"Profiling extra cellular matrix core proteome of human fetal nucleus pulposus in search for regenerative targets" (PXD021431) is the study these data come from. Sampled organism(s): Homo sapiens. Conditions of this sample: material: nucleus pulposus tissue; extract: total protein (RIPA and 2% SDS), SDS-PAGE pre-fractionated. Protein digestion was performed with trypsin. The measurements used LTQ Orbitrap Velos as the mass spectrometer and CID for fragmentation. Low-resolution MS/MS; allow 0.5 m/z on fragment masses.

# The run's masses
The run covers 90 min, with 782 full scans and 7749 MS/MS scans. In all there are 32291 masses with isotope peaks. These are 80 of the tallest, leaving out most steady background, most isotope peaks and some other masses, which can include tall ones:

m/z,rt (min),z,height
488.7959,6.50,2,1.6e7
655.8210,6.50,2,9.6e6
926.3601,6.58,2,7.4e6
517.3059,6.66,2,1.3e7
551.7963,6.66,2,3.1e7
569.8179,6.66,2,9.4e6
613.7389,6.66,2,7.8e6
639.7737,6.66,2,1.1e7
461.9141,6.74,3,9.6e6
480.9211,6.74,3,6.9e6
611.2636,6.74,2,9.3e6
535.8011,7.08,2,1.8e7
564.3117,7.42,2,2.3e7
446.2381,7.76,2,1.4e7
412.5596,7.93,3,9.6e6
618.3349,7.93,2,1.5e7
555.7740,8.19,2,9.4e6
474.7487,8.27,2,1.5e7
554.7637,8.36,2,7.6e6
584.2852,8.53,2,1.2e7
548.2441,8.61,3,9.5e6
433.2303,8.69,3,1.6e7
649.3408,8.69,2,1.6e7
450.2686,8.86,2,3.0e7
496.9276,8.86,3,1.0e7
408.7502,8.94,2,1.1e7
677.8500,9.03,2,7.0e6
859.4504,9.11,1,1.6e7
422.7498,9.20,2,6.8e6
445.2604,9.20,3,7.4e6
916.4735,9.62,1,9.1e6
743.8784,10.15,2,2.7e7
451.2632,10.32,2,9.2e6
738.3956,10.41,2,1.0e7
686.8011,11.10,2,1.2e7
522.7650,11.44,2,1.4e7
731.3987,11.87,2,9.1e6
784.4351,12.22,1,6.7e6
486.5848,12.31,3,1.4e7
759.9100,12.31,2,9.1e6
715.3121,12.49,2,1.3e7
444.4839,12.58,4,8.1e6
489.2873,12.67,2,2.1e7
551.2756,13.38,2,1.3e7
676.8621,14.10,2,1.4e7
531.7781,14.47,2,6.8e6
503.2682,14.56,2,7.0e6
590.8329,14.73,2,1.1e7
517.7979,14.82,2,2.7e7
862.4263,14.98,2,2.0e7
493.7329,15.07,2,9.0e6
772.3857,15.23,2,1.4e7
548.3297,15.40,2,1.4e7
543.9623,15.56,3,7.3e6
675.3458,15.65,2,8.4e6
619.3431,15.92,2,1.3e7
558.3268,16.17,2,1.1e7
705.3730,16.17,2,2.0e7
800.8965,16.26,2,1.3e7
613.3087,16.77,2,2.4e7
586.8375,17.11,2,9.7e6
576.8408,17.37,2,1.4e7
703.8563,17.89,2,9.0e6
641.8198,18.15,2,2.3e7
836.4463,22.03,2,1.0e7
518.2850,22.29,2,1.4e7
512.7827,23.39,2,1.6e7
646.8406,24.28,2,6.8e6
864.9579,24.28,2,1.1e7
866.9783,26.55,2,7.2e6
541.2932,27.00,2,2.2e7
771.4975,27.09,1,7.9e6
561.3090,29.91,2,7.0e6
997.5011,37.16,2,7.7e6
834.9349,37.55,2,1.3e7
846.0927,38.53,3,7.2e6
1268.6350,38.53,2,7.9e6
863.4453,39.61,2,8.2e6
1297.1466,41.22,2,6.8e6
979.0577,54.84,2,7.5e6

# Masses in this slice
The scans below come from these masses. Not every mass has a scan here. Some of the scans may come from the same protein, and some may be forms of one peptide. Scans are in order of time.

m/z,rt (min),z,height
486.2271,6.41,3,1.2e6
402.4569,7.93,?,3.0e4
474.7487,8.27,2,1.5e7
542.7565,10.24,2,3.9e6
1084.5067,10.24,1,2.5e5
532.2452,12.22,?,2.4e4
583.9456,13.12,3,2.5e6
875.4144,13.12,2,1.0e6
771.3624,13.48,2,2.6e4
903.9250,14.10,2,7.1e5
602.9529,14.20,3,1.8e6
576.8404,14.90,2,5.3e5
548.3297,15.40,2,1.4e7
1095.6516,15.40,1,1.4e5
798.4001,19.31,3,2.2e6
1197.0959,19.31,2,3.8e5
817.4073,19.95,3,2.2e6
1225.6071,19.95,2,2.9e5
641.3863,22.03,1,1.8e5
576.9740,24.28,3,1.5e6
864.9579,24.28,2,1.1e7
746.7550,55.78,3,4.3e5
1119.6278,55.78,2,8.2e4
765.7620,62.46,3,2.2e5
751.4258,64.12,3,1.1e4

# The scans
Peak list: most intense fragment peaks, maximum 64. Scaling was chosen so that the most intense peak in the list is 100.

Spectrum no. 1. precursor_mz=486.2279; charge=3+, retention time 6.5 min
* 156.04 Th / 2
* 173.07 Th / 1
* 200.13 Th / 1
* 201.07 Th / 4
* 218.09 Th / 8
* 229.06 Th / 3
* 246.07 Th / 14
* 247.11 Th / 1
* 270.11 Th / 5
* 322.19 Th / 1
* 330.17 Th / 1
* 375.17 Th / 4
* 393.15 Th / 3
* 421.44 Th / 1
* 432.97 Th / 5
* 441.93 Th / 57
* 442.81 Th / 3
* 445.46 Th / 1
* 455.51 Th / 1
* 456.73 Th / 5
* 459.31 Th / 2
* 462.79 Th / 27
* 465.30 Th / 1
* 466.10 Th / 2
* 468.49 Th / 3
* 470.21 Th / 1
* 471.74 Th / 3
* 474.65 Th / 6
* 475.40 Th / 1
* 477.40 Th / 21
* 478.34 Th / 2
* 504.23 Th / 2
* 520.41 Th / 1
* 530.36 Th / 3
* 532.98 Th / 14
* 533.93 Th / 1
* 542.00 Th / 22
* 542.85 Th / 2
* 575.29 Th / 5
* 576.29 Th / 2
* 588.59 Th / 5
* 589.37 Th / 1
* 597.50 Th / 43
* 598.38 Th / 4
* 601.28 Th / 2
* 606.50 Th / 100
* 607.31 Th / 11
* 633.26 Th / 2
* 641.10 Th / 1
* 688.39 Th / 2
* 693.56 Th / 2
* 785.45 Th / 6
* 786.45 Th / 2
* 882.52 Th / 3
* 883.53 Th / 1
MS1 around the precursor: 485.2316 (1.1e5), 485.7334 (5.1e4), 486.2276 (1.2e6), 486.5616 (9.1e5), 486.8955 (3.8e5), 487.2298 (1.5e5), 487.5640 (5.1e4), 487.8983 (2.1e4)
Likeliest peptide: AC(+71.04)EEAPPSAAHFR
Confidence in the match: 0.90
From: Cartilage intermediate layer protein 1 (CILP, O75339)
Matched peaks: [(606.50, "y11++"), (441.93, "y8++"), (597.50, "y11-H2O++"), (462.79, "y12+++"), (542.00, "y10++"), (477.40, "y9++"), (532.98, "y10-H2O++"), (246.07, "b2"), (218.09, "a2"), (785.45, "y7"), (575.29, "b5"), (375.17, "b3"), (882.52, "y8"), (530.36, "y4"), (393.15, "y7++"), (504.23, "b4"), (459.31, "y3"), (786.45, "y7 13C"), (688.39, "y6"), (576.29, "b5 13C"), (883.53, "y8 13C")]

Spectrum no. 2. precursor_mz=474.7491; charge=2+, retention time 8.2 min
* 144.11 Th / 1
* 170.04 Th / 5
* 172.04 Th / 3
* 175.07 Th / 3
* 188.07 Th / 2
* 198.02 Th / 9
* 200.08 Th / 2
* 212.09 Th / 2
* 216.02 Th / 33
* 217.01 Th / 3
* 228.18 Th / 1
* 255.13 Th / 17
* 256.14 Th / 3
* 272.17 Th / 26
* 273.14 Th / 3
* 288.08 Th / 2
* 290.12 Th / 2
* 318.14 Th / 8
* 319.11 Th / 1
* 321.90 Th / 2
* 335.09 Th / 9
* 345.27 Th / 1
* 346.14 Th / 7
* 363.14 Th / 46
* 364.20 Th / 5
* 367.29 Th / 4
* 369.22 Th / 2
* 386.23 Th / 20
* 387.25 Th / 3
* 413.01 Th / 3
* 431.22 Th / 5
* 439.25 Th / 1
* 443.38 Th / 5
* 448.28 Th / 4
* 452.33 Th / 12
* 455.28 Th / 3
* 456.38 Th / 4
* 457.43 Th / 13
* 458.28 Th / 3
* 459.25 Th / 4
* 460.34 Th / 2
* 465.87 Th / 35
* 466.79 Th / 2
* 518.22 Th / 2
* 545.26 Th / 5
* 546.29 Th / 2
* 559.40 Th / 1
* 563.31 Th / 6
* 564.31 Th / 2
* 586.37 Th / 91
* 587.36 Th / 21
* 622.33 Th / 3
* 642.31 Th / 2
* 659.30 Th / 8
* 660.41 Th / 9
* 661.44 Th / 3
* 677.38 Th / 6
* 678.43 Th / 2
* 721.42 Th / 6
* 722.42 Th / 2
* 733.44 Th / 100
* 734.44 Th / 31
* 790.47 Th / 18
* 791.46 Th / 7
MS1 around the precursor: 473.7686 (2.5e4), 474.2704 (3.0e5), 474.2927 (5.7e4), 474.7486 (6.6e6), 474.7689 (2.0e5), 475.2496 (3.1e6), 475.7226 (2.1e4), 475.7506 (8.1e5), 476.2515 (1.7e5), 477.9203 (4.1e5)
Likeliest peptide: (+57.02)-TGFLSNPR
Confidence in the match: 0.80
From: Cartilage intermediate layer protein 1 (CILP, O75339), if the peptide is right
Matched peaks: [(733.44, "y6"), (586.37, "y5"), (363.14, "b3"), (465.87, "precursor-H2O++"), (216.02, "b2"), (734.44, "y6 13C"), (272.17, "y2"), (587.36, "y5 13C"), (386.23, "y3"), (790.47, "y7"), (255.13, "y2-NH3"), (198.02, "b2-H2O"), (660.41, "b6-NH3"), (335.09, "a3"), (659.30, "b6-H2O"), (791.46, "y7 13C"), (677.38, "b6"), (563.31, "b5"), (545.26, "b5-H2O"), (364.20, "b3 13C"), (448.28, "a4"), (367.29, "y6++"), (661.44, "b6-NH3 13C"), (455.28, "y4-H2O"), (175.07, "y1"), (387.25, "y3 13C"), (546.29, "b5-H2O 13C"), (188.07, "a2"), (678.43, "b6 13C"), (564.31, "b5 13C")]

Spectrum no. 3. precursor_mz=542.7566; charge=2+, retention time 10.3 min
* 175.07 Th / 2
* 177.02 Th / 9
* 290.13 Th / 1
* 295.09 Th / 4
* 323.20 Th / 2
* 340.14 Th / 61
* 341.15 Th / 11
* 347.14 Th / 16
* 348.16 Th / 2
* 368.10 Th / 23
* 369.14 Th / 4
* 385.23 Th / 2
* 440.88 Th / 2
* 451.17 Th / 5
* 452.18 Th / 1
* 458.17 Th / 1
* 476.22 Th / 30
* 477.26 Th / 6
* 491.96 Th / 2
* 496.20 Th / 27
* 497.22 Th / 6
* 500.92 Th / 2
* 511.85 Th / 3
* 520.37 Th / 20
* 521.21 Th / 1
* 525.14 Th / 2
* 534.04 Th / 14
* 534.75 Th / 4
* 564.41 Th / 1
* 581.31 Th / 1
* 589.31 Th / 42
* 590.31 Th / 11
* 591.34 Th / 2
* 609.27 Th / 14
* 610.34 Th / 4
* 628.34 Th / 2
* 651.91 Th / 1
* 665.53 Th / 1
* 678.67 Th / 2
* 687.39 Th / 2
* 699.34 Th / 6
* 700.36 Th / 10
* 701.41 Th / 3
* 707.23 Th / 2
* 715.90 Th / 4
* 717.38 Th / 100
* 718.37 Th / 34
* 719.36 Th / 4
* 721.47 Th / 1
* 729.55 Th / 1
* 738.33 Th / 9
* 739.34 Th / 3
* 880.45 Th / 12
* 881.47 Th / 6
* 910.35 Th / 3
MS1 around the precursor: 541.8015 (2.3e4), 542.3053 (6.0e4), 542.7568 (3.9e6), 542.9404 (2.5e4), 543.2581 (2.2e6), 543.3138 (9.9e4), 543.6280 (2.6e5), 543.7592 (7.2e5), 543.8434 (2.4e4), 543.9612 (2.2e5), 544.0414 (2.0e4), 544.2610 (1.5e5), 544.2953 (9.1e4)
Likeliest peptide: (+57.02)-FYQIEGDR
Confidence in the match: 0.85
From: Cartilage intermediate layer protein 1 (CILP, O75339)
Matched peaks: [(717.38, "y6"), (340.14, "a2"), (589.31, "y5"), (718.37, "y6 13C"), (476.22, "y4"), (496.20, "b3"), (368.10, "b2"), (347.14, "y3"), (534.04, "precursor-H2O++"), (609.27, "b4"), (880.45, "y7"), (590.31, "y5 13C"), (700.36, "y6-NH3"), (177.02, "a1"), (738.33, "b5"), (699.34, "y6-H2O"), (477.26, "y4 13C"), (497.22, "b3 13C"), (881.47, "y7 13C"), (610.34, "b4 13C"), (295.09, "y5++"), (369.14, "b2 13C"), (739.34, "b5 13C"), (701.41, "y6-NH3 13C"), (910.35, "b7"), (440.88, "y7++"), (175.07, "y1"), (290.13, "y2")]

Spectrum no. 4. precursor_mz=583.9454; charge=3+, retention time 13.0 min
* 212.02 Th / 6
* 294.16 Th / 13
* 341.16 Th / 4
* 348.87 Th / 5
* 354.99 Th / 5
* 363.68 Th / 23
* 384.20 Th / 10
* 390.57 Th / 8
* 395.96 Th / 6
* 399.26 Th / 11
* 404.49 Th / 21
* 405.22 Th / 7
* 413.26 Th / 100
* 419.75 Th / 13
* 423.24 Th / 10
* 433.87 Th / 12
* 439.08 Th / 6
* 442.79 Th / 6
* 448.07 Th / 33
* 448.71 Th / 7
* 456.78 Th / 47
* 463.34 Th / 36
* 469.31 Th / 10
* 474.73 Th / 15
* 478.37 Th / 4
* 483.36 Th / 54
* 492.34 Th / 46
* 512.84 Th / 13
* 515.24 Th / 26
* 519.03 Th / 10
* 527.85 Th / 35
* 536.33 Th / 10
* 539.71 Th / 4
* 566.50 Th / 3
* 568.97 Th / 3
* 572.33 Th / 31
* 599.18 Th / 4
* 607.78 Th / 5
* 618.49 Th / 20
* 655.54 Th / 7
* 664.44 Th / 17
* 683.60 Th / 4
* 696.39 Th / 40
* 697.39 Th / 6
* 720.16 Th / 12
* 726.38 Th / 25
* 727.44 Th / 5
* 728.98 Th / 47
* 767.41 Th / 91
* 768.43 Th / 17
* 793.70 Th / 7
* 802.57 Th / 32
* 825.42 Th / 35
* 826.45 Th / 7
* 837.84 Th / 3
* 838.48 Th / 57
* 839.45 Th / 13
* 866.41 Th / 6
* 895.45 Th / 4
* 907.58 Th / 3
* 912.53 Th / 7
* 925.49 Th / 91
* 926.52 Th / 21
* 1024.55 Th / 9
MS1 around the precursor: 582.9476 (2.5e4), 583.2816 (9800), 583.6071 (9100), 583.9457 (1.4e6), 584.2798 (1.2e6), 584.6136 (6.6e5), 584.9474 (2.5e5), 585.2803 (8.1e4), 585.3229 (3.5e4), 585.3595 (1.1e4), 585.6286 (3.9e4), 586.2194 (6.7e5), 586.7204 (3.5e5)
Likeliest peptide: DRDQPNVSAAC(+57.02)LEFK
Confidence in the match: 0.99
From: Cartilage intermediate layer protein 1 (CILP, O75339)
Matched peaks: [(413.26, "b7++"), (767.41, "y6"), (925.49, "y8"), (838.48, "y7"), (483.36, "b9-H2O++"), (456.78, "b8++"), (728.98, "b13++"), (492.34, "b9++"), (696.39, "y5"), (463.34, "y8++"), (825.42, "b7"), (527.85, "b10++"), (802.57, "b14++"), (515.24, "b4"), (726.38, "b6"), (363.68, "b6++"), (926.52, "y8 13C"), (618.49, "y11++"), (664.44, "b12++"), (768.43, "y6 13C"), (294.16, "y2"), (419.75, "y7++"), (839.45, "y7 13C"), (512.84, "y9++"), (384.20, "y6++"), (519.03, "b10-H2O++"), (536.33, "y4"), (423.24, "y3"), (1024.55, "y9"), (405.22, "y3-H2O"), (826.45, "b7 13C"), (912.53, "b8"), (697.39, "y5 13C"), (727.44, "b6 13C"), (607.78, "b11++"), (348.87, "y5++"), (895.45, "b8-NH3")]

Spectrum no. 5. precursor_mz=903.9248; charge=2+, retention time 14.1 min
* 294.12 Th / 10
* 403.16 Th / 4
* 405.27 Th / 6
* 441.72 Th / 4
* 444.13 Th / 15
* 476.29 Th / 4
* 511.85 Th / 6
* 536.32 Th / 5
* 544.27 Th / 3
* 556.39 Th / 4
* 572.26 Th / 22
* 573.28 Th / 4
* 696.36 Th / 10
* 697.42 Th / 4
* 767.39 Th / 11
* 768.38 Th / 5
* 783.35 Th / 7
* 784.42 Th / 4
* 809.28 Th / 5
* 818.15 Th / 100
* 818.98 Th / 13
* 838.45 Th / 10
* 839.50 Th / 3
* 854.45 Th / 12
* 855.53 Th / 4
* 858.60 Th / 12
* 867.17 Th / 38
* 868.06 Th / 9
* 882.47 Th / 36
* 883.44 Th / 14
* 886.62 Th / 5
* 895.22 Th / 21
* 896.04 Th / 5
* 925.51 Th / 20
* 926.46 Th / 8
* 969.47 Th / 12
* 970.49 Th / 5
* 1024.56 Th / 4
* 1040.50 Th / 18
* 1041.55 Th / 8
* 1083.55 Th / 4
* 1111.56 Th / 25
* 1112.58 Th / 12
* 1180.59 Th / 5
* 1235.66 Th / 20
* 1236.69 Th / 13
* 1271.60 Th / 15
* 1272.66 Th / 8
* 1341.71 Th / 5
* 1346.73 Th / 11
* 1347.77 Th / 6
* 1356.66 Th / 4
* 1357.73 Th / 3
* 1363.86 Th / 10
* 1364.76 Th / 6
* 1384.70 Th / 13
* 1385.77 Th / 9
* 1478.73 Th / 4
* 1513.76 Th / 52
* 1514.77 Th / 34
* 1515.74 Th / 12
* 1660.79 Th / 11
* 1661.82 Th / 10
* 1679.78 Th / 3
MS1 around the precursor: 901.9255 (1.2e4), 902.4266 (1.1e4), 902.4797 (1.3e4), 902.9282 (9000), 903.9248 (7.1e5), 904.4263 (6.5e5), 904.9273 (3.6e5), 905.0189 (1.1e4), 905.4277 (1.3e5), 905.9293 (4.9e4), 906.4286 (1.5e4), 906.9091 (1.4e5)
Relative to scan 4, the neutral mass is about 57.02 Da heavier. The peaks in common include scan 4's y2, y4, y5, y6, y7, y8 and y9. Shifted by that mass, divided by the ion's charge: scan 4's b4 to 572.26, b6 to 783.35, b7 to 882.47, b7++ to 441.72, b8 to 969.47.
Likeliest peptide: (+57.02)-DRDQPNVSAAC(+57.02)LEFK
Confidence in the match: 0.85
From: Cartilage intermediate layer protein 1 (CILP, O75339)
Matched peaks: [(818.15, "y14++"), (1513.76, "b13"), (882.47, "b7"), (1514.77, "b13 13C"), (1111.56, "b10"), (572.26, "b4"), (895.22, "precursor-H2O++"), (1235.66, "y11"), (925.51, "y8"), (1040.50, "b9"), (444.13, "b3"), (1271.60, "b11"), (883.44, "b7 13C"), (1384.70, "b12"), (1236.69, "y11 13C"), (1112.58, "b10 13C"), (969.47, "b8"), (854.45, "a7"), (1660.79, "b14"), (1346.73, "y12-NH3"), (767.39, "y6"), (294.12, "y2"), (1363.86, "y12"), (696.36, "y5"), (838.45, "y7"), (1661.82, "b14 13C"), (1385.77, "b12 13C"), (926.46, "y8 13C"), (1272.66, "b11 13C"), (1041.55, "b9 13C"), (783.35, "b6"), (1347.77, "y12-NH3 13C"), (405.27, "y3-H2O"), (1364.76, "y12 13C"), (970.49, "b8 13C"), (536.32, "y4"), (768.38, "y6 13C"), (1478.73, "y13"), (556.39, "b10++"), (573.28, "b4 13C"), (697.42, "y5 13C"), (1356.66, "a12"), (1024.56, "y9"), (784.42, "b6 13C"), (1083.55, "a10"), (441.72, "b7++"), (839.50, "y7 13C"), (544.27, "a4")]

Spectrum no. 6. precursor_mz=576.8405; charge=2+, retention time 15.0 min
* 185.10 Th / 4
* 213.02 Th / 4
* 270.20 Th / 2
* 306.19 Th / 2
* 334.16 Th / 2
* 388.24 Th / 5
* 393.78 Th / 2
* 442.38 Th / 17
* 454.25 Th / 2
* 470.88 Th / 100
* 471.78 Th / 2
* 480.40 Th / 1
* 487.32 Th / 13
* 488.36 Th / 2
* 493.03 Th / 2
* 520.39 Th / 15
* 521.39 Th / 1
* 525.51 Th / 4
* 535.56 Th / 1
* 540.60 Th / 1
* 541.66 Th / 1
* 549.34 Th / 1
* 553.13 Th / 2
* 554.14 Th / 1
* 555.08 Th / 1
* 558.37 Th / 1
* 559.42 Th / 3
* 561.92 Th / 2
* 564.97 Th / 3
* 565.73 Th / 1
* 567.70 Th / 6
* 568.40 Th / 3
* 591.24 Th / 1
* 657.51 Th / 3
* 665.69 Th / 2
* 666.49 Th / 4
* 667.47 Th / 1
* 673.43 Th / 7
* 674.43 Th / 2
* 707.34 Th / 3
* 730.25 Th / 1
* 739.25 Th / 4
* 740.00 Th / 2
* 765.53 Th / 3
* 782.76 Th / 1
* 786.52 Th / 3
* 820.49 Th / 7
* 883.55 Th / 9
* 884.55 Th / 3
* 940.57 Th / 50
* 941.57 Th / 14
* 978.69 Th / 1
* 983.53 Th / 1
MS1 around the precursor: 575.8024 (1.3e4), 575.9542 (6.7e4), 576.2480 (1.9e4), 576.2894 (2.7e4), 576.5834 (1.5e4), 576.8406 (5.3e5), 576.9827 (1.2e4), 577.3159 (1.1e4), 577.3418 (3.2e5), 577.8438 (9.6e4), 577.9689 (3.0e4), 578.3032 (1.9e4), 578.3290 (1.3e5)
Likeliest peptide: IVGPLE(+57.02)VNVR
Confidence in the match: 0.90
From: Cartilage intermediate layer protein 1 (CILP, O75339)
Matched peaks: [(470.88, "y8++"), (940.57, "y8"), (442.38, "y7++"), (520.39, "y9++"), (941.57, "y8 13C"), (487.32, "y4"), (883.55, "y7"), (673.43, "y5"), (388.24, "y3"), (185.10, "a2"), (666.49, "b6"), (786.52, "y6"), (765.53, "b7"), (884.55, "y7 13C"), (674.43, "y5 13C"), (488.36, "y4 13C"), (480.40, "b5"), (667.47, "b6 13C")]

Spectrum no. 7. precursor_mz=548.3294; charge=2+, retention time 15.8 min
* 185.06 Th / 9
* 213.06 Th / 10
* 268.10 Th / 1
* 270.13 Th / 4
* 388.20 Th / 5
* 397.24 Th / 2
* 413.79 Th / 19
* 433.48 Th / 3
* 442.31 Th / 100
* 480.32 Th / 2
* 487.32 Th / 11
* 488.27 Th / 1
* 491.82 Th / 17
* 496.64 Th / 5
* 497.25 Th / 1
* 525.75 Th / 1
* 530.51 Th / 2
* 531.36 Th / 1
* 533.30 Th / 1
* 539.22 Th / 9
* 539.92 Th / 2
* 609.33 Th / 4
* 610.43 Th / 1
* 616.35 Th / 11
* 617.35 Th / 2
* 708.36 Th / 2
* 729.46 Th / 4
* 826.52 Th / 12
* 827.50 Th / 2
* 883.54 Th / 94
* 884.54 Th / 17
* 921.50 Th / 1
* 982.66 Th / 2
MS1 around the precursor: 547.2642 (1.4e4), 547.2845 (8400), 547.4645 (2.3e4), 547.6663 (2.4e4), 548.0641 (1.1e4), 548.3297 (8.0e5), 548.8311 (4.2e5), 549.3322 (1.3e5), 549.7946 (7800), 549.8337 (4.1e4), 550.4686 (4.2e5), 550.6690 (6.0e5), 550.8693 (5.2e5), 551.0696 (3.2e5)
Relative to scan 6, the neutral mass is about 57.02 Da lighter. Recurring here: that scan's b5, y3 and y4. Shifted by that mass: that scan's b6 to 609.33, b7 to 708.36, y5 to 616.35, y6 to 729.46, y7 to 826.52.
Likeliest peptide: IVGPLEVNVR
Confidence in the match: 0.99
From: Cartilage intermediate layer protein 1 (CILP, O75339)
Matched peaks: [(442.31, "y8++"), (883.54, "y8"), (413.79, "y7++"), (884.54, "y8 13C"), (491.82, "y9++"), (826.52, "y7"), (487.32, "y4"), (616.35, "y5"), (213.06, "b2"), (185.06, "a2"), (539.22, "precursor-H2O++"), (388.20, "y3"), (609.33, "b6"), (729.46, "y6"), (270.13, "b3"), (433.48, "y8-H2O++"), (827.50, "y7 13C"), (708.36, "b7"), (480.32, "b5"), (617.35, "y5 13C"), (488.27, "y4 13C"), (610.43, "b6 13C"), (921.50, "b9")]

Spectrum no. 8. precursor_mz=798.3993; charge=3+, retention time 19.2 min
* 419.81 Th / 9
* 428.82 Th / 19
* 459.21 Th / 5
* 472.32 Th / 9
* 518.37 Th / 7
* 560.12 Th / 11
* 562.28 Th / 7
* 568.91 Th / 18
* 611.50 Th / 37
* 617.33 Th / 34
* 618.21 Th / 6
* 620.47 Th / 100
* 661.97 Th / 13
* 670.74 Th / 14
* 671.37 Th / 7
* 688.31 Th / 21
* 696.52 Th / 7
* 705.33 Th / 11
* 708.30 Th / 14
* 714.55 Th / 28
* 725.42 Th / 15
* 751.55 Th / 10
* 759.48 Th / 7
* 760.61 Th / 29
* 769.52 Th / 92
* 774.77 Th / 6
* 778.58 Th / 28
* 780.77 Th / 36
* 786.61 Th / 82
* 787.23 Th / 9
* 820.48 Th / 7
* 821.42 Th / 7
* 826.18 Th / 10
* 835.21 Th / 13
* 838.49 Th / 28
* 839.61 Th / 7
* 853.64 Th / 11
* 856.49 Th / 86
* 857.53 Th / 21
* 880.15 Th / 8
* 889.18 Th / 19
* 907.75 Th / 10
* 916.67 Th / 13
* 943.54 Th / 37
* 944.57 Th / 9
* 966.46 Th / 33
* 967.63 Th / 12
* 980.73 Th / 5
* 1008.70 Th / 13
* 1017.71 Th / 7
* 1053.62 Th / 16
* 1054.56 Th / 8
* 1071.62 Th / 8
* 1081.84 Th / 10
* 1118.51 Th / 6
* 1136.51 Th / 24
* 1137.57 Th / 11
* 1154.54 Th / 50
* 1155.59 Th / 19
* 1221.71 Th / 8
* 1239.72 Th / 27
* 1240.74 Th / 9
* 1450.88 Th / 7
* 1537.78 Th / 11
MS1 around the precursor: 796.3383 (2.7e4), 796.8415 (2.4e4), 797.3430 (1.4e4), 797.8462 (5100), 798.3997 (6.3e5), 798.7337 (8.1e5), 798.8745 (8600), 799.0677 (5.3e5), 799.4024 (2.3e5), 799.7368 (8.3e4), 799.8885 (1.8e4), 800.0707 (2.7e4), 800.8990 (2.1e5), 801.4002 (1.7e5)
Likeliest peptide: QSAFQYLQSTPAQSPAAGTVQGR
Confidence in the match: 0.98
From: Cartilage intermediate layer protein 1 (CILP, O75339)
Matched peaks: [(620.47, "y13++"), (769.52, "b14++"), (856.49, "y9"), (1154.54, "b10"), (943.54, "y10"), (611.50, "y13-H2O++"), (617.33, "y6"), (966.46, "b8"), (760.61, "b14-H2O++"), (714.55, "y15++"), (778.58, "y16++"), (838.49, "b7"), (1239.72, "y13"), (1136.51, "b10-H2O"), (857.53, "y9 13C"), (688.31, "y7"), (428.82, "y9++"), (889.18, "b17++"), (1155.59, "b10 13C"), (1053.62, "b9 or y11-H2O"), (725.42, "b6"), (670.74, "y14++"), (708.30, "b6-NH3"), (835.21, "y17++"), (916.67, "y18++"), (1008.70, "b20-H2O++"), (661.97, "b12++ or y14-H2O++"), (967.63, "b8 13C"), (853.64, "b16++"), (1537.78, "b14"), (826.18, "y17-H2O++"), (1081.84, "b21++"), (1240.74, "y13 13C"), (472.32, "y10++"), (944.57, "y10 13C"), (880.15, "b17-H2O++"), (1071.62, "y11"), (1221.71, "y13-H2O"), (562.28, "b5"), (759.48, "y8"), (821.42, "b7-NH3"), (839.61, "b7 13C"), (1450.88, "b13"), (1017.71, "b20++"), (820.48, "b7-H2O"), (618.21, "y6 13C"), (459.21, "y4"), (980.73, "y19++")]

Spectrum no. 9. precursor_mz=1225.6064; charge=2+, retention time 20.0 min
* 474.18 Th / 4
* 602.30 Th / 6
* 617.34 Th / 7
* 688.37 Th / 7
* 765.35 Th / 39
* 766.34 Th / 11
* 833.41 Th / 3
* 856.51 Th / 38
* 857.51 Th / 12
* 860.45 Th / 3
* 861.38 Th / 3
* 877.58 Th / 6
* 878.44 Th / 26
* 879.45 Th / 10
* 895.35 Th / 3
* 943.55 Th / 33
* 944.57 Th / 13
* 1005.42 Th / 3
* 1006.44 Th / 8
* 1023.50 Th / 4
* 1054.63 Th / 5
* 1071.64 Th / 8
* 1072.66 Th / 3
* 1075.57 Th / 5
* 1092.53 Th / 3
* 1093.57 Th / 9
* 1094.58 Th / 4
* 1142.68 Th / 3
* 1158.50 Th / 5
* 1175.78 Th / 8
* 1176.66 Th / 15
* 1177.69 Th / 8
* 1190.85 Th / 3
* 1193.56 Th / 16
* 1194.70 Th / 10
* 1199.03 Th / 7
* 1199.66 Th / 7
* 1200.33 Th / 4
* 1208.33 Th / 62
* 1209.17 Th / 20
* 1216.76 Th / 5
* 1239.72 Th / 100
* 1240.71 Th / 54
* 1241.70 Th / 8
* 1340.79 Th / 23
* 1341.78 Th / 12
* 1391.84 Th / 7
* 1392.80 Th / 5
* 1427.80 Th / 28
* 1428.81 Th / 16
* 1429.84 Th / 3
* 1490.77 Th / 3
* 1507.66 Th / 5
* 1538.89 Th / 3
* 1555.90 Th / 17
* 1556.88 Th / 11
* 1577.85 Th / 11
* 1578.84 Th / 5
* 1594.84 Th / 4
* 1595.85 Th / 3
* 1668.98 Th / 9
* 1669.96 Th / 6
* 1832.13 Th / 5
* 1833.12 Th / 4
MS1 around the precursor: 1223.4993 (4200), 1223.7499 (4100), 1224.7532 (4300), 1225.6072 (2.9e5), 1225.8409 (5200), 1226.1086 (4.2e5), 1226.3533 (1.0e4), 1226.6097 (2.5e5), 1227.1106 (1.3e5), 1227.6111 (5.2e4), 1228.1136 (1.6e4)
Likeliest peptide: unknown

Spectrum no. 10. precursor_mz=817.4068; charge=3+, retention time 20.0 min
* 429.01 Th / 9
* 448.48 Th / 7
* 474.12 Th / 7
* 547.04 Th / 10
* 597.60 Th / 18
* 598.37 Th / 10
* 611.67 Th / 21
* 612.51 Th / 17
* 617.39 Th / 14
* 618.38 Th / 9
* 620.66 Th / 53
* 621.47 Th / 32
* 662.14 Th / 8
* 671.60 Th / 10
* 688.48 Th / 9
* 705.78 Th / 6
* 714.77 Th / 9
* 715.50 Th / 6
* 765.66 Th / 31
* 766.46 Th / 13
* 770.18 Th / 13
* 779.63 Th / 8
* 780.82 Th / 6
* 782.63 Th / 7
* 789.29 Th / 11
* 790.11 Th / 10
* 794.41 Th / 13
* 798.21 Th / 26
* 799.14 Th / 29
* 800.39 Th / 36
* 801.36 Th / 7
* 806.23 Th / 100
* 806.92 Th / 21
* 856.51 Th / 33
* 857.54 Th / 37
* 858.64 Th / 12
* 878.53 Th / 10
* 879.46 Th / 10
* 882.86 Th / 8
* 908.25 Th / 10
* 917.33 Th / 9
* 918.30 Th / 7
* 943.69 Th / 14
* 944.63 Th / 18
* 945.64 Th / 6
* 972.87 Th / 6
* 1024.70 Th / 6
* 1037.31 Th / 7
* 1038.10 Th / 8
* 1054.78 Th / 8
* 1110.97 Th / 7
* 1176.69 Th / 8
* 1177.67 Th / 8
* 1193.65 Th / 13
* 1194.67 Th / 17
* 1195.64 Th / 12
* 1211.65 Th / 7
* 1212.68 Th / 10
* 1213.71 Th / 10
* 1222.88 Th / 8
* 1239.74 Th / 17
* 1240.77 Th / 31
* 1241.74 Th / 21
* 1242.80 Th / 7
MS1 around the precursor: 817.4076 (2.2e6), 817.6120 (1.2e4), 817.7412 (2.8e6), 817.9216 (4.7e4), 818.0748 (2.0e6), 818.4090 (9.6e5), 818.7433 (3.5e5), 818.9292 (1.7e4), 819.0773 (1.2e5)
Likeliest peptide: no confident match

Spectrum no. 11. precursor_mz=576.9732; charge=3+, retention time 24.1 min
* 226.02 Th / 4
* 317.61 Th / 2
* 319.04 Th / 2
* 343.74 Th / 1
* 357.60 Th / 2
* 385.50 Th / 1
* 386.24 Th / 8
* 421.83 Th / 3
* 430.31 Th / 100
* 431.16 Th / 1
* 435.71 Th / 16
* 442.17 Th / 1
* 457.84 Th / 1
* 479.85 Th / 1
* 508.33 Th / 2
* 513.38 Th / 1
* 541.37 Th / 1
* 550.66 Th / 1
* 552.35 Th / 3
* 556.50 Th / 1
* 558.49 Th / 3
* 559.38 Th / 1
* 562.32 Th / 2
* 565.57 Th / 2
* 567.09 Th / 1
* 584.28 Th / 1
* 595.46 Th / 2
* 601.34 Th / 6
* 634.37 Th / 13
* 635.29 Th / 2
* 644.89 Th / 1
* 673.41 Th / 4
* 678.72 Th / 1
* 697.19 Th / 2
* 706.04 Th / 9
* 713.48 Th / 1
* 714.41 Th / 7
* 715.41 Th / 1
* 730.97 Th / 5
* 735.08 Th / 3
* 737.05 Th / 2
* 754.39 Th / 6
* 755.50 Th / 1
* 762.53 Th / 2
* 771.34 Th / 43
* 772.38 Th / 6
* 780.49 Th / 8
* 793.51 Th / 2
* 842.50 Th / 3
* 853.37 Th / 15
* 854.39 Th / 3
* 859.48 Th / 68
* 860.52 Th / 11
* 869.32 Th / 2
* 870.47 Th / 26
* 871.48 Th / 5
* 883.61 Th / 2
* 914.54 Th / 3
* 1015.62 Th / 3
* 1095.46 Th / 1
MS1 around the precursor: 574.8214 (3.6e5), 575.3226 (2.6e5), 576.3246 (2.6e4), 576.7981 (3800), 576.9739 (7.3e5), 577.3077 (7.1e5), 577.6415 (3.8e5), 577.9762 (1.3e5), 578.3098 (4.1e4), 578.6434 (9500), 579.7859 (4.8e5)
Likeliest peptide: (+57.02)-FNPNAIGVPQPYLNK
Confidence in the match: 0.70
From: Cartilage intermediate layer protein 1 (CILP, O75339), if the peptide is right
Matched peaks: [(430.31, "y7++"), (859.48, "y7"), (771.34, "b7"), (870.47, "b8"), (435.71, "b8++"), (853.37, "b8-NH3"), (634.37, "y5"), (860.52, "y7 13C"), (706.04, "y13++"), (386.24, "b7++"), (714.41, "b6"), (772.38, "b7 13C"), (601.34, "b5"), (871.48, "b8 13C"), (735.08, "b13++"), (854.39, "b8-NH3 13C"), (1015.62, "y9"), (508.33, "y9++"), (317.61, "y5++"), (635.29, "y5 13C"), (715.41, "b6 13C")]

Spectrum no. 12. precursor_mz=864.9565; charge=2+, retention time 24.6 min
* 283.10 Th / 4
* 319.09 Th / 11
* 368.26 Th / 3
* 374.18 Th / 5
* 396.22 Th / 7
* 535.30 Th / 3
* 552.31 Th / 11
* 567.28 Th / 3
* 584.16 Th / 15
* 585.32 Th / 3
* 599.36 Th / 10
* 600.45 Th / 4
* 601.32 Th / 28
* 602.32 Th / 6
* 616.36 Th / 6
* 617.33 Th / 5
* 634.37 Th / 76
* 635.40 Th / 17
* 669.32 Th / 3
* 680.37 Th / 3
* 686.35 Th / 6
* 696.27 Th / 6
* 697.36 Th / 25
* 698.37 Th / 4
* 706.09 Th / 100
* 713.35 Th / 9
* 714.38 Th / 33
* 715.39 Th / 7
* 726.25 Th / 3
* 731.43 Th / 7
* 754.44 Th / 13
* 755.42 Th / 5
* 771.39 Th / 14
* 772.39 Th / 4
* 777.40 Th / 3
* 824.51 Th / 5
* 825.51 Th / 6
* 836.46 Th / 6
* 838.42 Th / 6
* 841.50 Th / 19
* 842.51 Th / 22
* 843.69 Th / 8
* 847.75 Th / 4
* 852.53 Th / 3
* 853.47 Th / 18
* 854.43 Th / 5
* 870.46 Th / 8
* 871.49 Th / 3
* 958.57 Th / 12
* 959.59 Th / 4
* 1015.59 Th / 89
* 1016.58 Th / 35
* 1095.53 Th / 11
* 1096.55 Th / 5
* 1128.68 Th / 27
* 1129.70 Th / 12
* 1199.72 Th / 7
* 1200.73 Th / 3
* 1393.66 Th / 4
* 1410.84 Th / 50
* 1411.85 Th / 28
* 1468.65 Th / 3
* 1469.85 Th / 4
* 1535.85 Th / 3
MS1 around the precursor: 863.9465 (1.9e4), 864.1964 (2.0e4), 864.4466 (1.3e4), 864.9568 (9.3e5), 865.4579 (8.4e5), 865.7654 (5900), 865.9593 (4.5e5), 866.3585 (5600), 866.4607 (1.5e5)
Likeliest peptide: (+57.02)-FNPNAIGVPQPYLNK
Confidence in the match: 0.60
From: Cartilage intermediate layer protein 1 (CILP, O75339), if the peptide is right
Matched peaks: [(706.09, "y13++"), (1015.59, "y9"), (634.37, "y5"), (1410.84, "y13"), (1016.58, "y9 13C"), (714.38, "b6"), (601.32, "b5"), (1411.85, "y13 13C"), (1128.68, "y10"), (697.36, "b6-NH3"), (842.51, "y7-NH3 or a8"), (841.50, "y7-H2O"), (853.47, "b8-NH3"), (635.40, "y5 13C"), (584.16, "b5-NH3"), (771.39, "b7"), (754.44, "b7-NH3"), (958.57, "y8"), (1129.70, "y10 13C"), (1095.53, "b10"), (319.09, "b2"), (870.46, "b8"), (1199.72, "y11"), (715.39, "b6 13C"), (686.35, "a6"), (616.36, "y5-H2O"), (602.32, "b5 13C"), (696.27, "b6-H2O"), (854.43, "b8-NH3 13C"), (1096.55, "b10 13C"), (374.18, "y3"), (755.42, "b7-NH3 13C"), (698.37, "b6-NH3 13C"), (959.59, "y8 13C"), (772.39, "b7 13C"), (1200.73, "y11 13C"), (1468.65, "b13"), (585.32, "b5-NH3 13C"), (852.53, "b8-H2O"), (871.49, "b8 13C")]

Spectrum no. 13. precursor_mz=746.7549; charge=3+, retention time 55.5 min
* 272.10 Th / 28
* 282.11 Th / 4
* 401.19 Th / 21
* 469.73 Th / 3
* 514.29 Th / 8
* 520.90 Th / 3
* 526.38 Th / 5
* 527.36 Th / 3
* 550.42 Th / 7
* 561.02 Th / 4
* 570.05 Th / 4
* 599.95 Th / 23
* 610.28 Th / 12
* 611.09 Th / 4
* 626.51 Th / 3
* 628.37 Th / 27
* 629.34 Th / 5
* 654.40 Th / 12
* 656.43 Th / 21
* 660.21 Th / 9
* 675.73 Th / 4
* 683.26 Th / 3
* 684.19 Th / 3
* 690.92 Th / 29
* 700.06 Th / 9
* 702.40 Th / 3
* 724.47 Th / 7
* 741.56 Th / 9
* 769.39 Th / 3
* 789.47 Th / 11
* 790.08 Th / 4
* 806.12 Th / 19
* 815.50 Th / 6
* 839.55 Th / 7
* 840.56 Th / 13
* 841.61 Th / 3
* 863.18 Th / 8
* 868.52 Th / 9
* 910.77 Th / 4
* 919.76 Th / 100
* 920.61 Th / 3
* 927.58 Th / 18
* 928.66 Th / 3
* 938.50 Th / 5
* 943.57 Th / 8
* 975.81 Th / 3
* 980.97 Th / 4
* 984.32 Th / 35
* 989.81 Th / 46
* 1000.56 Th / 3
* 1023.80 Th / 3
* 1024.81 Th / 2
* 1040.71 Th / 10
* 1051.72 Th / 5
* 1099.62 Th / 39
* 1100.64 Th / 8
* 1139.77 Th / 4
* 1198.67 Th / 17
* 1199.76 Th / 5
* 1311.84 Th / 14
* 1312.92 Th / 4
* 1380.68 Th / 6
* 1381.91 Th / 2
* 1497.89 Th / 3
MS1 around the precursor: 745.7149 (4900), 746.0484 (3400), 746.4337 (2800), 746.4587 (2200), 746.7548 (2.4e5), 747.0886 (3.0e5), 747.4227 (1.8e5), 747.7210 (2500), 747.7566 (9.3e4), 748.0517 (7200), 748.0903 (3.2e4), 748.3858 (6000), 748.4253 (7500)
Likeliest peptide: FLPSEQIQGVVISVINLEPR
Confidence in the match: 0.99
From: Cartilage intermediate layer protein 1 (CILP, O75339)
Matched peaks: [(919.76, "b17++"), (989.81, "y18++"), (1099.62, "b10"), (984.32, "b18++"), (690.92, "b13-H2O++"), (272.10, "y2"), (628.37, "y5"), (599.95, "b11++"), (656.43, "b12++"), (401.19, "y3"), (806.12, "b15++"), (927.58, "y8"), (1198.67, "b11"), (1311.84, "b12"), (840.56, "y7"), (610.28, "y5-H2O"), (1040.71, "y9"), (741.56, "y6"), (700.06, "b13++"), (1100.64, "b10 13C"), (943.57, "b8"), (514.29, "y4"), (863.18, "b16++"), (550.42, "b10++"), (724.47, "y6-NH3"), (815.50, "b7"), (1199.76, "b11 13C"), (629.34, "y5 13C"), (611.09, "y5-H2O 13C"), (1139.77, "y10"), (1312.92, "b12 13C"), (702.40, "b6"), (928.66, "y8 13C"), (520.90, "y9++"), (841.61, "y7 13C"), (1497.89, "b14"), (1000.56, "b9")]

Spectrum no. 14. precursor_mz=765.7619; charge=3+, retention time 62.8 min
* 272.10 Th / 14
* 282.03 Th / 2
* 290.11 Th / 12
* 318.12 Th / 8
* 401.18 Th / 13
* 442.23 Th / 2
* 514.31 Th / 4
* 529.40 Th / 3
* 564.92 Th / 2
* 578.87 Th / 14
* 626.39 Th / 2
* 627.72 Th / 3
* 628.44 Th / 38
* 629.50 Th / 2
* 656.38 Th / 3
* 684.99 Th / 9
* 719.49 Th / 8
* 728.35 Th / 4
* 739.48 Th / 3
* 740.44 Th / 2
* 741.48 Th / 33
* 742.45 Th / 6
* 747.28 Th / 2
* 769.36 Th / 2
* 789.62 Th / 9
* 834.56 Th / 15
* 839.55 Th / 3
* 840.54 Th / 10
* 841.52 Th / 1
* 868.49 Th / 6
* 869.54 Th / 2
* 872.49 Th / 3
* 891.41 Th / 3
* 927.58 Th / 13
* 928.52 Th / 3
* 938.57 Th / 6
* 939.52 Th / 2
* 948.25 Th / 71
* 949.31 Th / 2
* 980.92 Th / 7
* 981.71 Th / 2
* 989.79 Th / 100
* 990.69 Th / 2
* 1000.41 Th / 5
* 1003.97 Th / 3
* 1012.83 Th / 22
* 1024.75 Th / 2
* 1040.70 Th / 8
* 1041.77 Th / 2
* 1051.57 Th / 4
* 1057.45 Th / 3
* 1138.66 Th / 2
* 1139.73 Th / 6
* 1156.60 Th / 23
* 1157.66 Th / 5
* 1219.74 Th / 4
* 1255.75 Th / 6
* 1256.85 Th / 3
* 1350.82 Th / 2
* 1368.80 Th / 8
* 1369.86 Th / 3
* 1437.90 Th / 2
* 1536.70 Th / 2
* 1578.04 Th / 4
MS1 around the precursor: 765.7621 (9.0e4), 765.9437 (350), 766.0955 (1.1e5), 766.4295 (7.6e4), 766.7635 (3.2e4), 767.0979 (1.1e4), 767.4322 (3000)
Relative to scan 13, this peptide measures about 57.02 Da heavier. Recurring here: scan 13's y4, y5, y6, y7, y8, y9, y10 and y18++. Moved by the same mass, divided by the ion's charge: scan 13's b7 to 872.49, b8 to 1000.41, b9 to 1057.45, b10 to 1156.60, b10++ to 578.87.
Likeliest peptide: (+57.02)-FLPSEQIQGVVISVINLEPR
Confidence in the match: 0.65
From: Cartilage intermediate layer protein 1 (CILP, O75339), if the peptide is right
Matched peaks: [(989.79, "y18++"), (948.25, "b17++"), (628.44, "y5"), (741.48, "y6"), (1156.60, "b10"), (1012.83, "b18++"), (834.56, "b15++"), (578.87, "b10++"), (272.10, "y2"), (927.58, "y8"), (401.18, "y3"), (290.11, "a2"), (840.54, "y7"), (684.99, "b12++"), (1368.80, "b12"), (719.49, "b13-H2O++"), (318.12, "b2"), (1040.70, "y9"), (1255.75, "b11"), (1139.73, "y10"), (1000.41, "b8"), (1157.66, "b10 13C"), (514.31, "y4"), (728.35, "b13++"), (872.49, "b7"), (928.52, "y8 13C"), (1369.86, "b12 13C"), (1057.45, "b9"), (1256.85, "b11 13C"), (1138.66, "b10-H2O"), (1041.77, "y9 13C"), (629.50, "y5 13C"), (841.52, "y7 13C")]

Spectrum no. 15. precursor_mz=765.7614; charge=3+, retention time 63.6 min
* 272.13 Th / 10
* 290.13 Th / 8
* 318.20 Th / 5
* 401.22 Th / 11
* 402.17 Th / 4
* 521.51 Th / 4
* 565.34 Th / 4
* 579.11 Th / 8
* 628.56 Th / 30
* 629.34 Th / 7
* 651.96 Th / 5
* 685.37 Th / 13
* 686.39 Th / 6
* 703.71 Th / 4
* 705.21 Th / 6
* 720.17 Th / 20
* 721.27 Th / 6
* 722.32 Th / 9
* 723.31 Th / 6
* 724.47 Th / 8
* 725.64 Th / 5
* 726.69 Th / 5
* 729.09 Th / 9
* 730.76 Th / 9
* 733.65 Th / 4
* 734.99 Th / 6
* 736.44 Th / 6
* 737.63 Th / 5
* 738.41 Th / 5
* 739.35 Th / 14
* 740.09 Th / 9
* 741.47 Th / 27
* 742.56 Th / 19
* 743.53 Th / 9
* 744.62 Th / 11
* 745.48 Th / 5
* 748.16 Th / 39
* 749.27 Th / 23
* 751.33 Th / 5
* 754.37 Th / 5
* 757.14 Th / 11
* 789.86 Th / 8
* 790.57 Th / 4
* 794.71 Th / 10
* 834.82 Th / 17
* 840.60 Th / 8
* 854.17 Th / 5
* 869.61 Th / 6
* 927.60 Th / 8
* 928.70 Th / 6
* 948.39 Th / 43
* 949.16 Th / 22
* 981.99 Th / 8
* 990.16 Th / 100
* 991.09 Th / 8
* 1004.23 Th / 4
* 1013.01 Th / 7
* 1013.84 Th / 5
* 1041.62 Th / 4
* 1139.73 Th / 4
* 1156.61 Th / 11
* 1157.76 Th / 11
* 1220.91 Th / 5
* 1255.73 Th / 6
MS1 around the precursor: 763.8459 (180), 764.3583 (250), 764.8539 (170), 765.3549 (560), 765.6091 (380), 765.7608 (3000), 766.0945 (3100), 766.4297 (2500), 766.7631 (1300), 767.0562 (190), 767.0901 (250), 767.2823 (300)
Likeliest peptide: (+57.02)-FLPSEQIQGVVISVINLEPR
Confidence in the match: 0.40
From: Cartilage intermediate layer protein 1 (CILP, O75339), if the peptide is right
Matched peaks: [(948.39, "b17++"), (628.56, "b11++"), (741.47, "y6"), (834.82, "b15++"), (685.37, "b12++"), (401.22, "y3"), (1156.61, "b10"), (272.13, "y2"), (290.13, "a2"), (579.11, "b10++"), (840.60, "y7"), (927.60, "y8"), (724.47, "y6-NH3"), (1255.73, "b11"), (318.20, "b2"), (1139.73, "y10"), (402.17, "y3 13C")]

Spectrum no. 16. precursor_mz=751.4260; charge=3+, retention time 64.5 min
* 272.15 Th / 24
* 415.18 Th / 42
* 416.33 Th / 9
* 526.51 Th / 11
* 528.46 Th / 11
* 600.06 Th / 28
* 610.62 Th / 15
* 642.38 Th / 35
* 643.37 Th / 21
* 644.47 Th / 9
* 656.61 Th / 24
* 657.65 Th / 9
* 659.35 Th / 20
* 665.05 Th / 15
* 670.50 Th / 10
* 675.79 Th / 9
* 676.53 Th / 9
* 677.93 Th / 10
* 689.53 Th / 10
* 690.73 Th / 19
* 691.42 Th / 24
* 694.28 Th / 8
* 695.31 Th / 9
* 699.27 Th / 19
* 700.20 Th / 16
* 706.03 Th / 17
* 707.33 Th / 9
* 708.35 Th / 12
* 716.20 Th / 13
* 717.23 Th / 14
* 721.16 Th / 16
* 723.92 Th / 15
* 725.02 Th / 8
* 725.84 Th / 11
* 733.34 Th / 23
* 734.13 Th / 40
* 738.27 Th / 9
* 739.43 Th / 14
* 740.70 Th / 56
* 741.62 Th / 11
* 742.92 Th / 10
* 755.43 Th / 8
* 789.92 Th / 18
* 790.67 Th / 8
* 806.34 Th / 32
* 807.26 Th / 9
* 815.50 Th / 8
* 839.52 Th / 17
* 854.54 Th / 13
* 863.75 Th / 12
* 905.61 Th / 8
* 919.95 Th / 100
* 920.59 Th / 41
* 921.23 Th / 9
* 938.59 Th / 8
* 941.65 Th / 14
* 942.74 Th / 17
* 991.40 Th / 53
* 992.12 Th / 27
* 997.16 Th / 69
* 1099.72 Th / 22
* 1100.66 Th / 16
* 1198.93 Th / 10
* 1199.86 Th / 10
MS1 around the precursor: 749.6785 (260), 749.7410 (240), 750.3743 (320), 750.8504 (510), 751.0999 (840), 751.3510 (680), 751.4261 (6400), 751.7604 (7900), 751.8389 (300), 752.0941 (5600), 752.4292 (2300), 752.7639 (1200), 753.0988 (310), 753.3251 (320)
Likeliest peptide: FLPSEQIQGVVISVINLE(+14.02)PR
Confidence in the match: 0.40
From: Cartilage intermediate layer protein 1 (CILP, O75339), if the peptide is right
Matched peaks: [(919.95, "b17++"), (740.70, "b14-H2O++"), (991.40, "b18++"), (415.18, "y3"), (642.38, "y5"), (806.34, "b15++"), (600.06, "b11++"), (272.15, "y2"), (656.61, "b12++"), (1099.72, "b10"), (1100.66, "b10 13C"), (941.65, "y8"), (854.54, "y7"), (528.46, "y4"), (416.33, "y3 13C"), (815.50, "b7"), (755.43, "y6")]

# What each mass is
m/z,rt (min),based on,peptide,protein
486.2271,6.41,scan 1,AC(+71.04)EEAPPSAAHFR,CILP
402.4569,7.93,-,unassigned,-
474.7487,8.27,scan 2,(+57.02)-TGFLSNPR (uncertain),"CILP, if the peptide is right"
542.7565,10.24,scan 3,(+57.02)-FYQIEGDR,CILP
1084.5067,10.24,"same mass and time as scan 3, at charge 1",(+57.02)-FYQIEGDR,CILP
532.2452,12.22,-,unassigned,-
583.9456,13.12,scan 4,DRDQPNVSAAC(+57.02)LEFK,CILP
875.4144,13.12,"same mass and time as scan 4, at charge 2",DRDQPNVSAAC(+57.02)LEFK,CILP
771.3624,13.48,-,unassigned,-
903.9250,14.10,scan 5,(+57.02)-DRDQPNVSAAC(+57.02)LEFK,CILP
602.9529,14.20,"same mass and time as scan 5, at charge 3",(+57.02)-DRDQPNVSAAC(+57.02)LEFK,CILP
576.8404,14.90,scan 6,IVGPLE(+57.02)VNVR,CILP
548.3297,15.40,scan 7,IVGPLEVNVR,CILP
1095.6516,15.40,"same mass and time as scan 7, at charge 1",IVGPLEVNVR,CILP
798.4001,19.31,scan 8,QSAFQYLQSTPAQSPAAGTVQGR,CILP
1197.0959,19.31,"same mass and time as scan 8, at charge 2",QSAFQYLQSTPAQSPAAGTVQGR,CILP
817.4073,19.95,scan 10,unassigned,-
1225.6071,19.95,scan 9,unassigned,-
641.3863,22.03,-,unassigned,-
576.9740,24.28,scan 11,(+57.02)-FNPNAIGVPQPYLNK (uncertain),"CILP, if the peptide is right"
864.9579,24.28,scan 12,(+57.02)-FNPNAIGVPQPYLNK (uncertain),"CILP, if the peptide is right"
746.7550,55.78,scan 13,FLPSEQIQGVVISVINLEPR,CILP
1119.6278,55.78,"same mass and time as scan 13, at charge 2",FLPSEQIQGVVISVINLEPR,CILP
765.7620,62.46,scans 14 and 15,(+57.02)-FLPSEQIQGVVISVINLEPR (uncertain),"CILP, if the peptide is right"
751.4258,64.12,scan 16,FLPSEQIQGVVISVINLE(+14.02)PR (only a guess),"CILP, if the peptide is right"

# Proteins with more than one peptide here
- Scans 1, 3, 4, 5, 6, 7, 8 and 13: 6 peptides of Cartilage intermediate layer protein 1 (CILP, O75339). These scans cover residues 764-783, 901-921, 960-969, 995-1009 and 1127-1149 of its 1184 residues. Scans 2, 11, 12, 14, 15 and 16 may belong here too.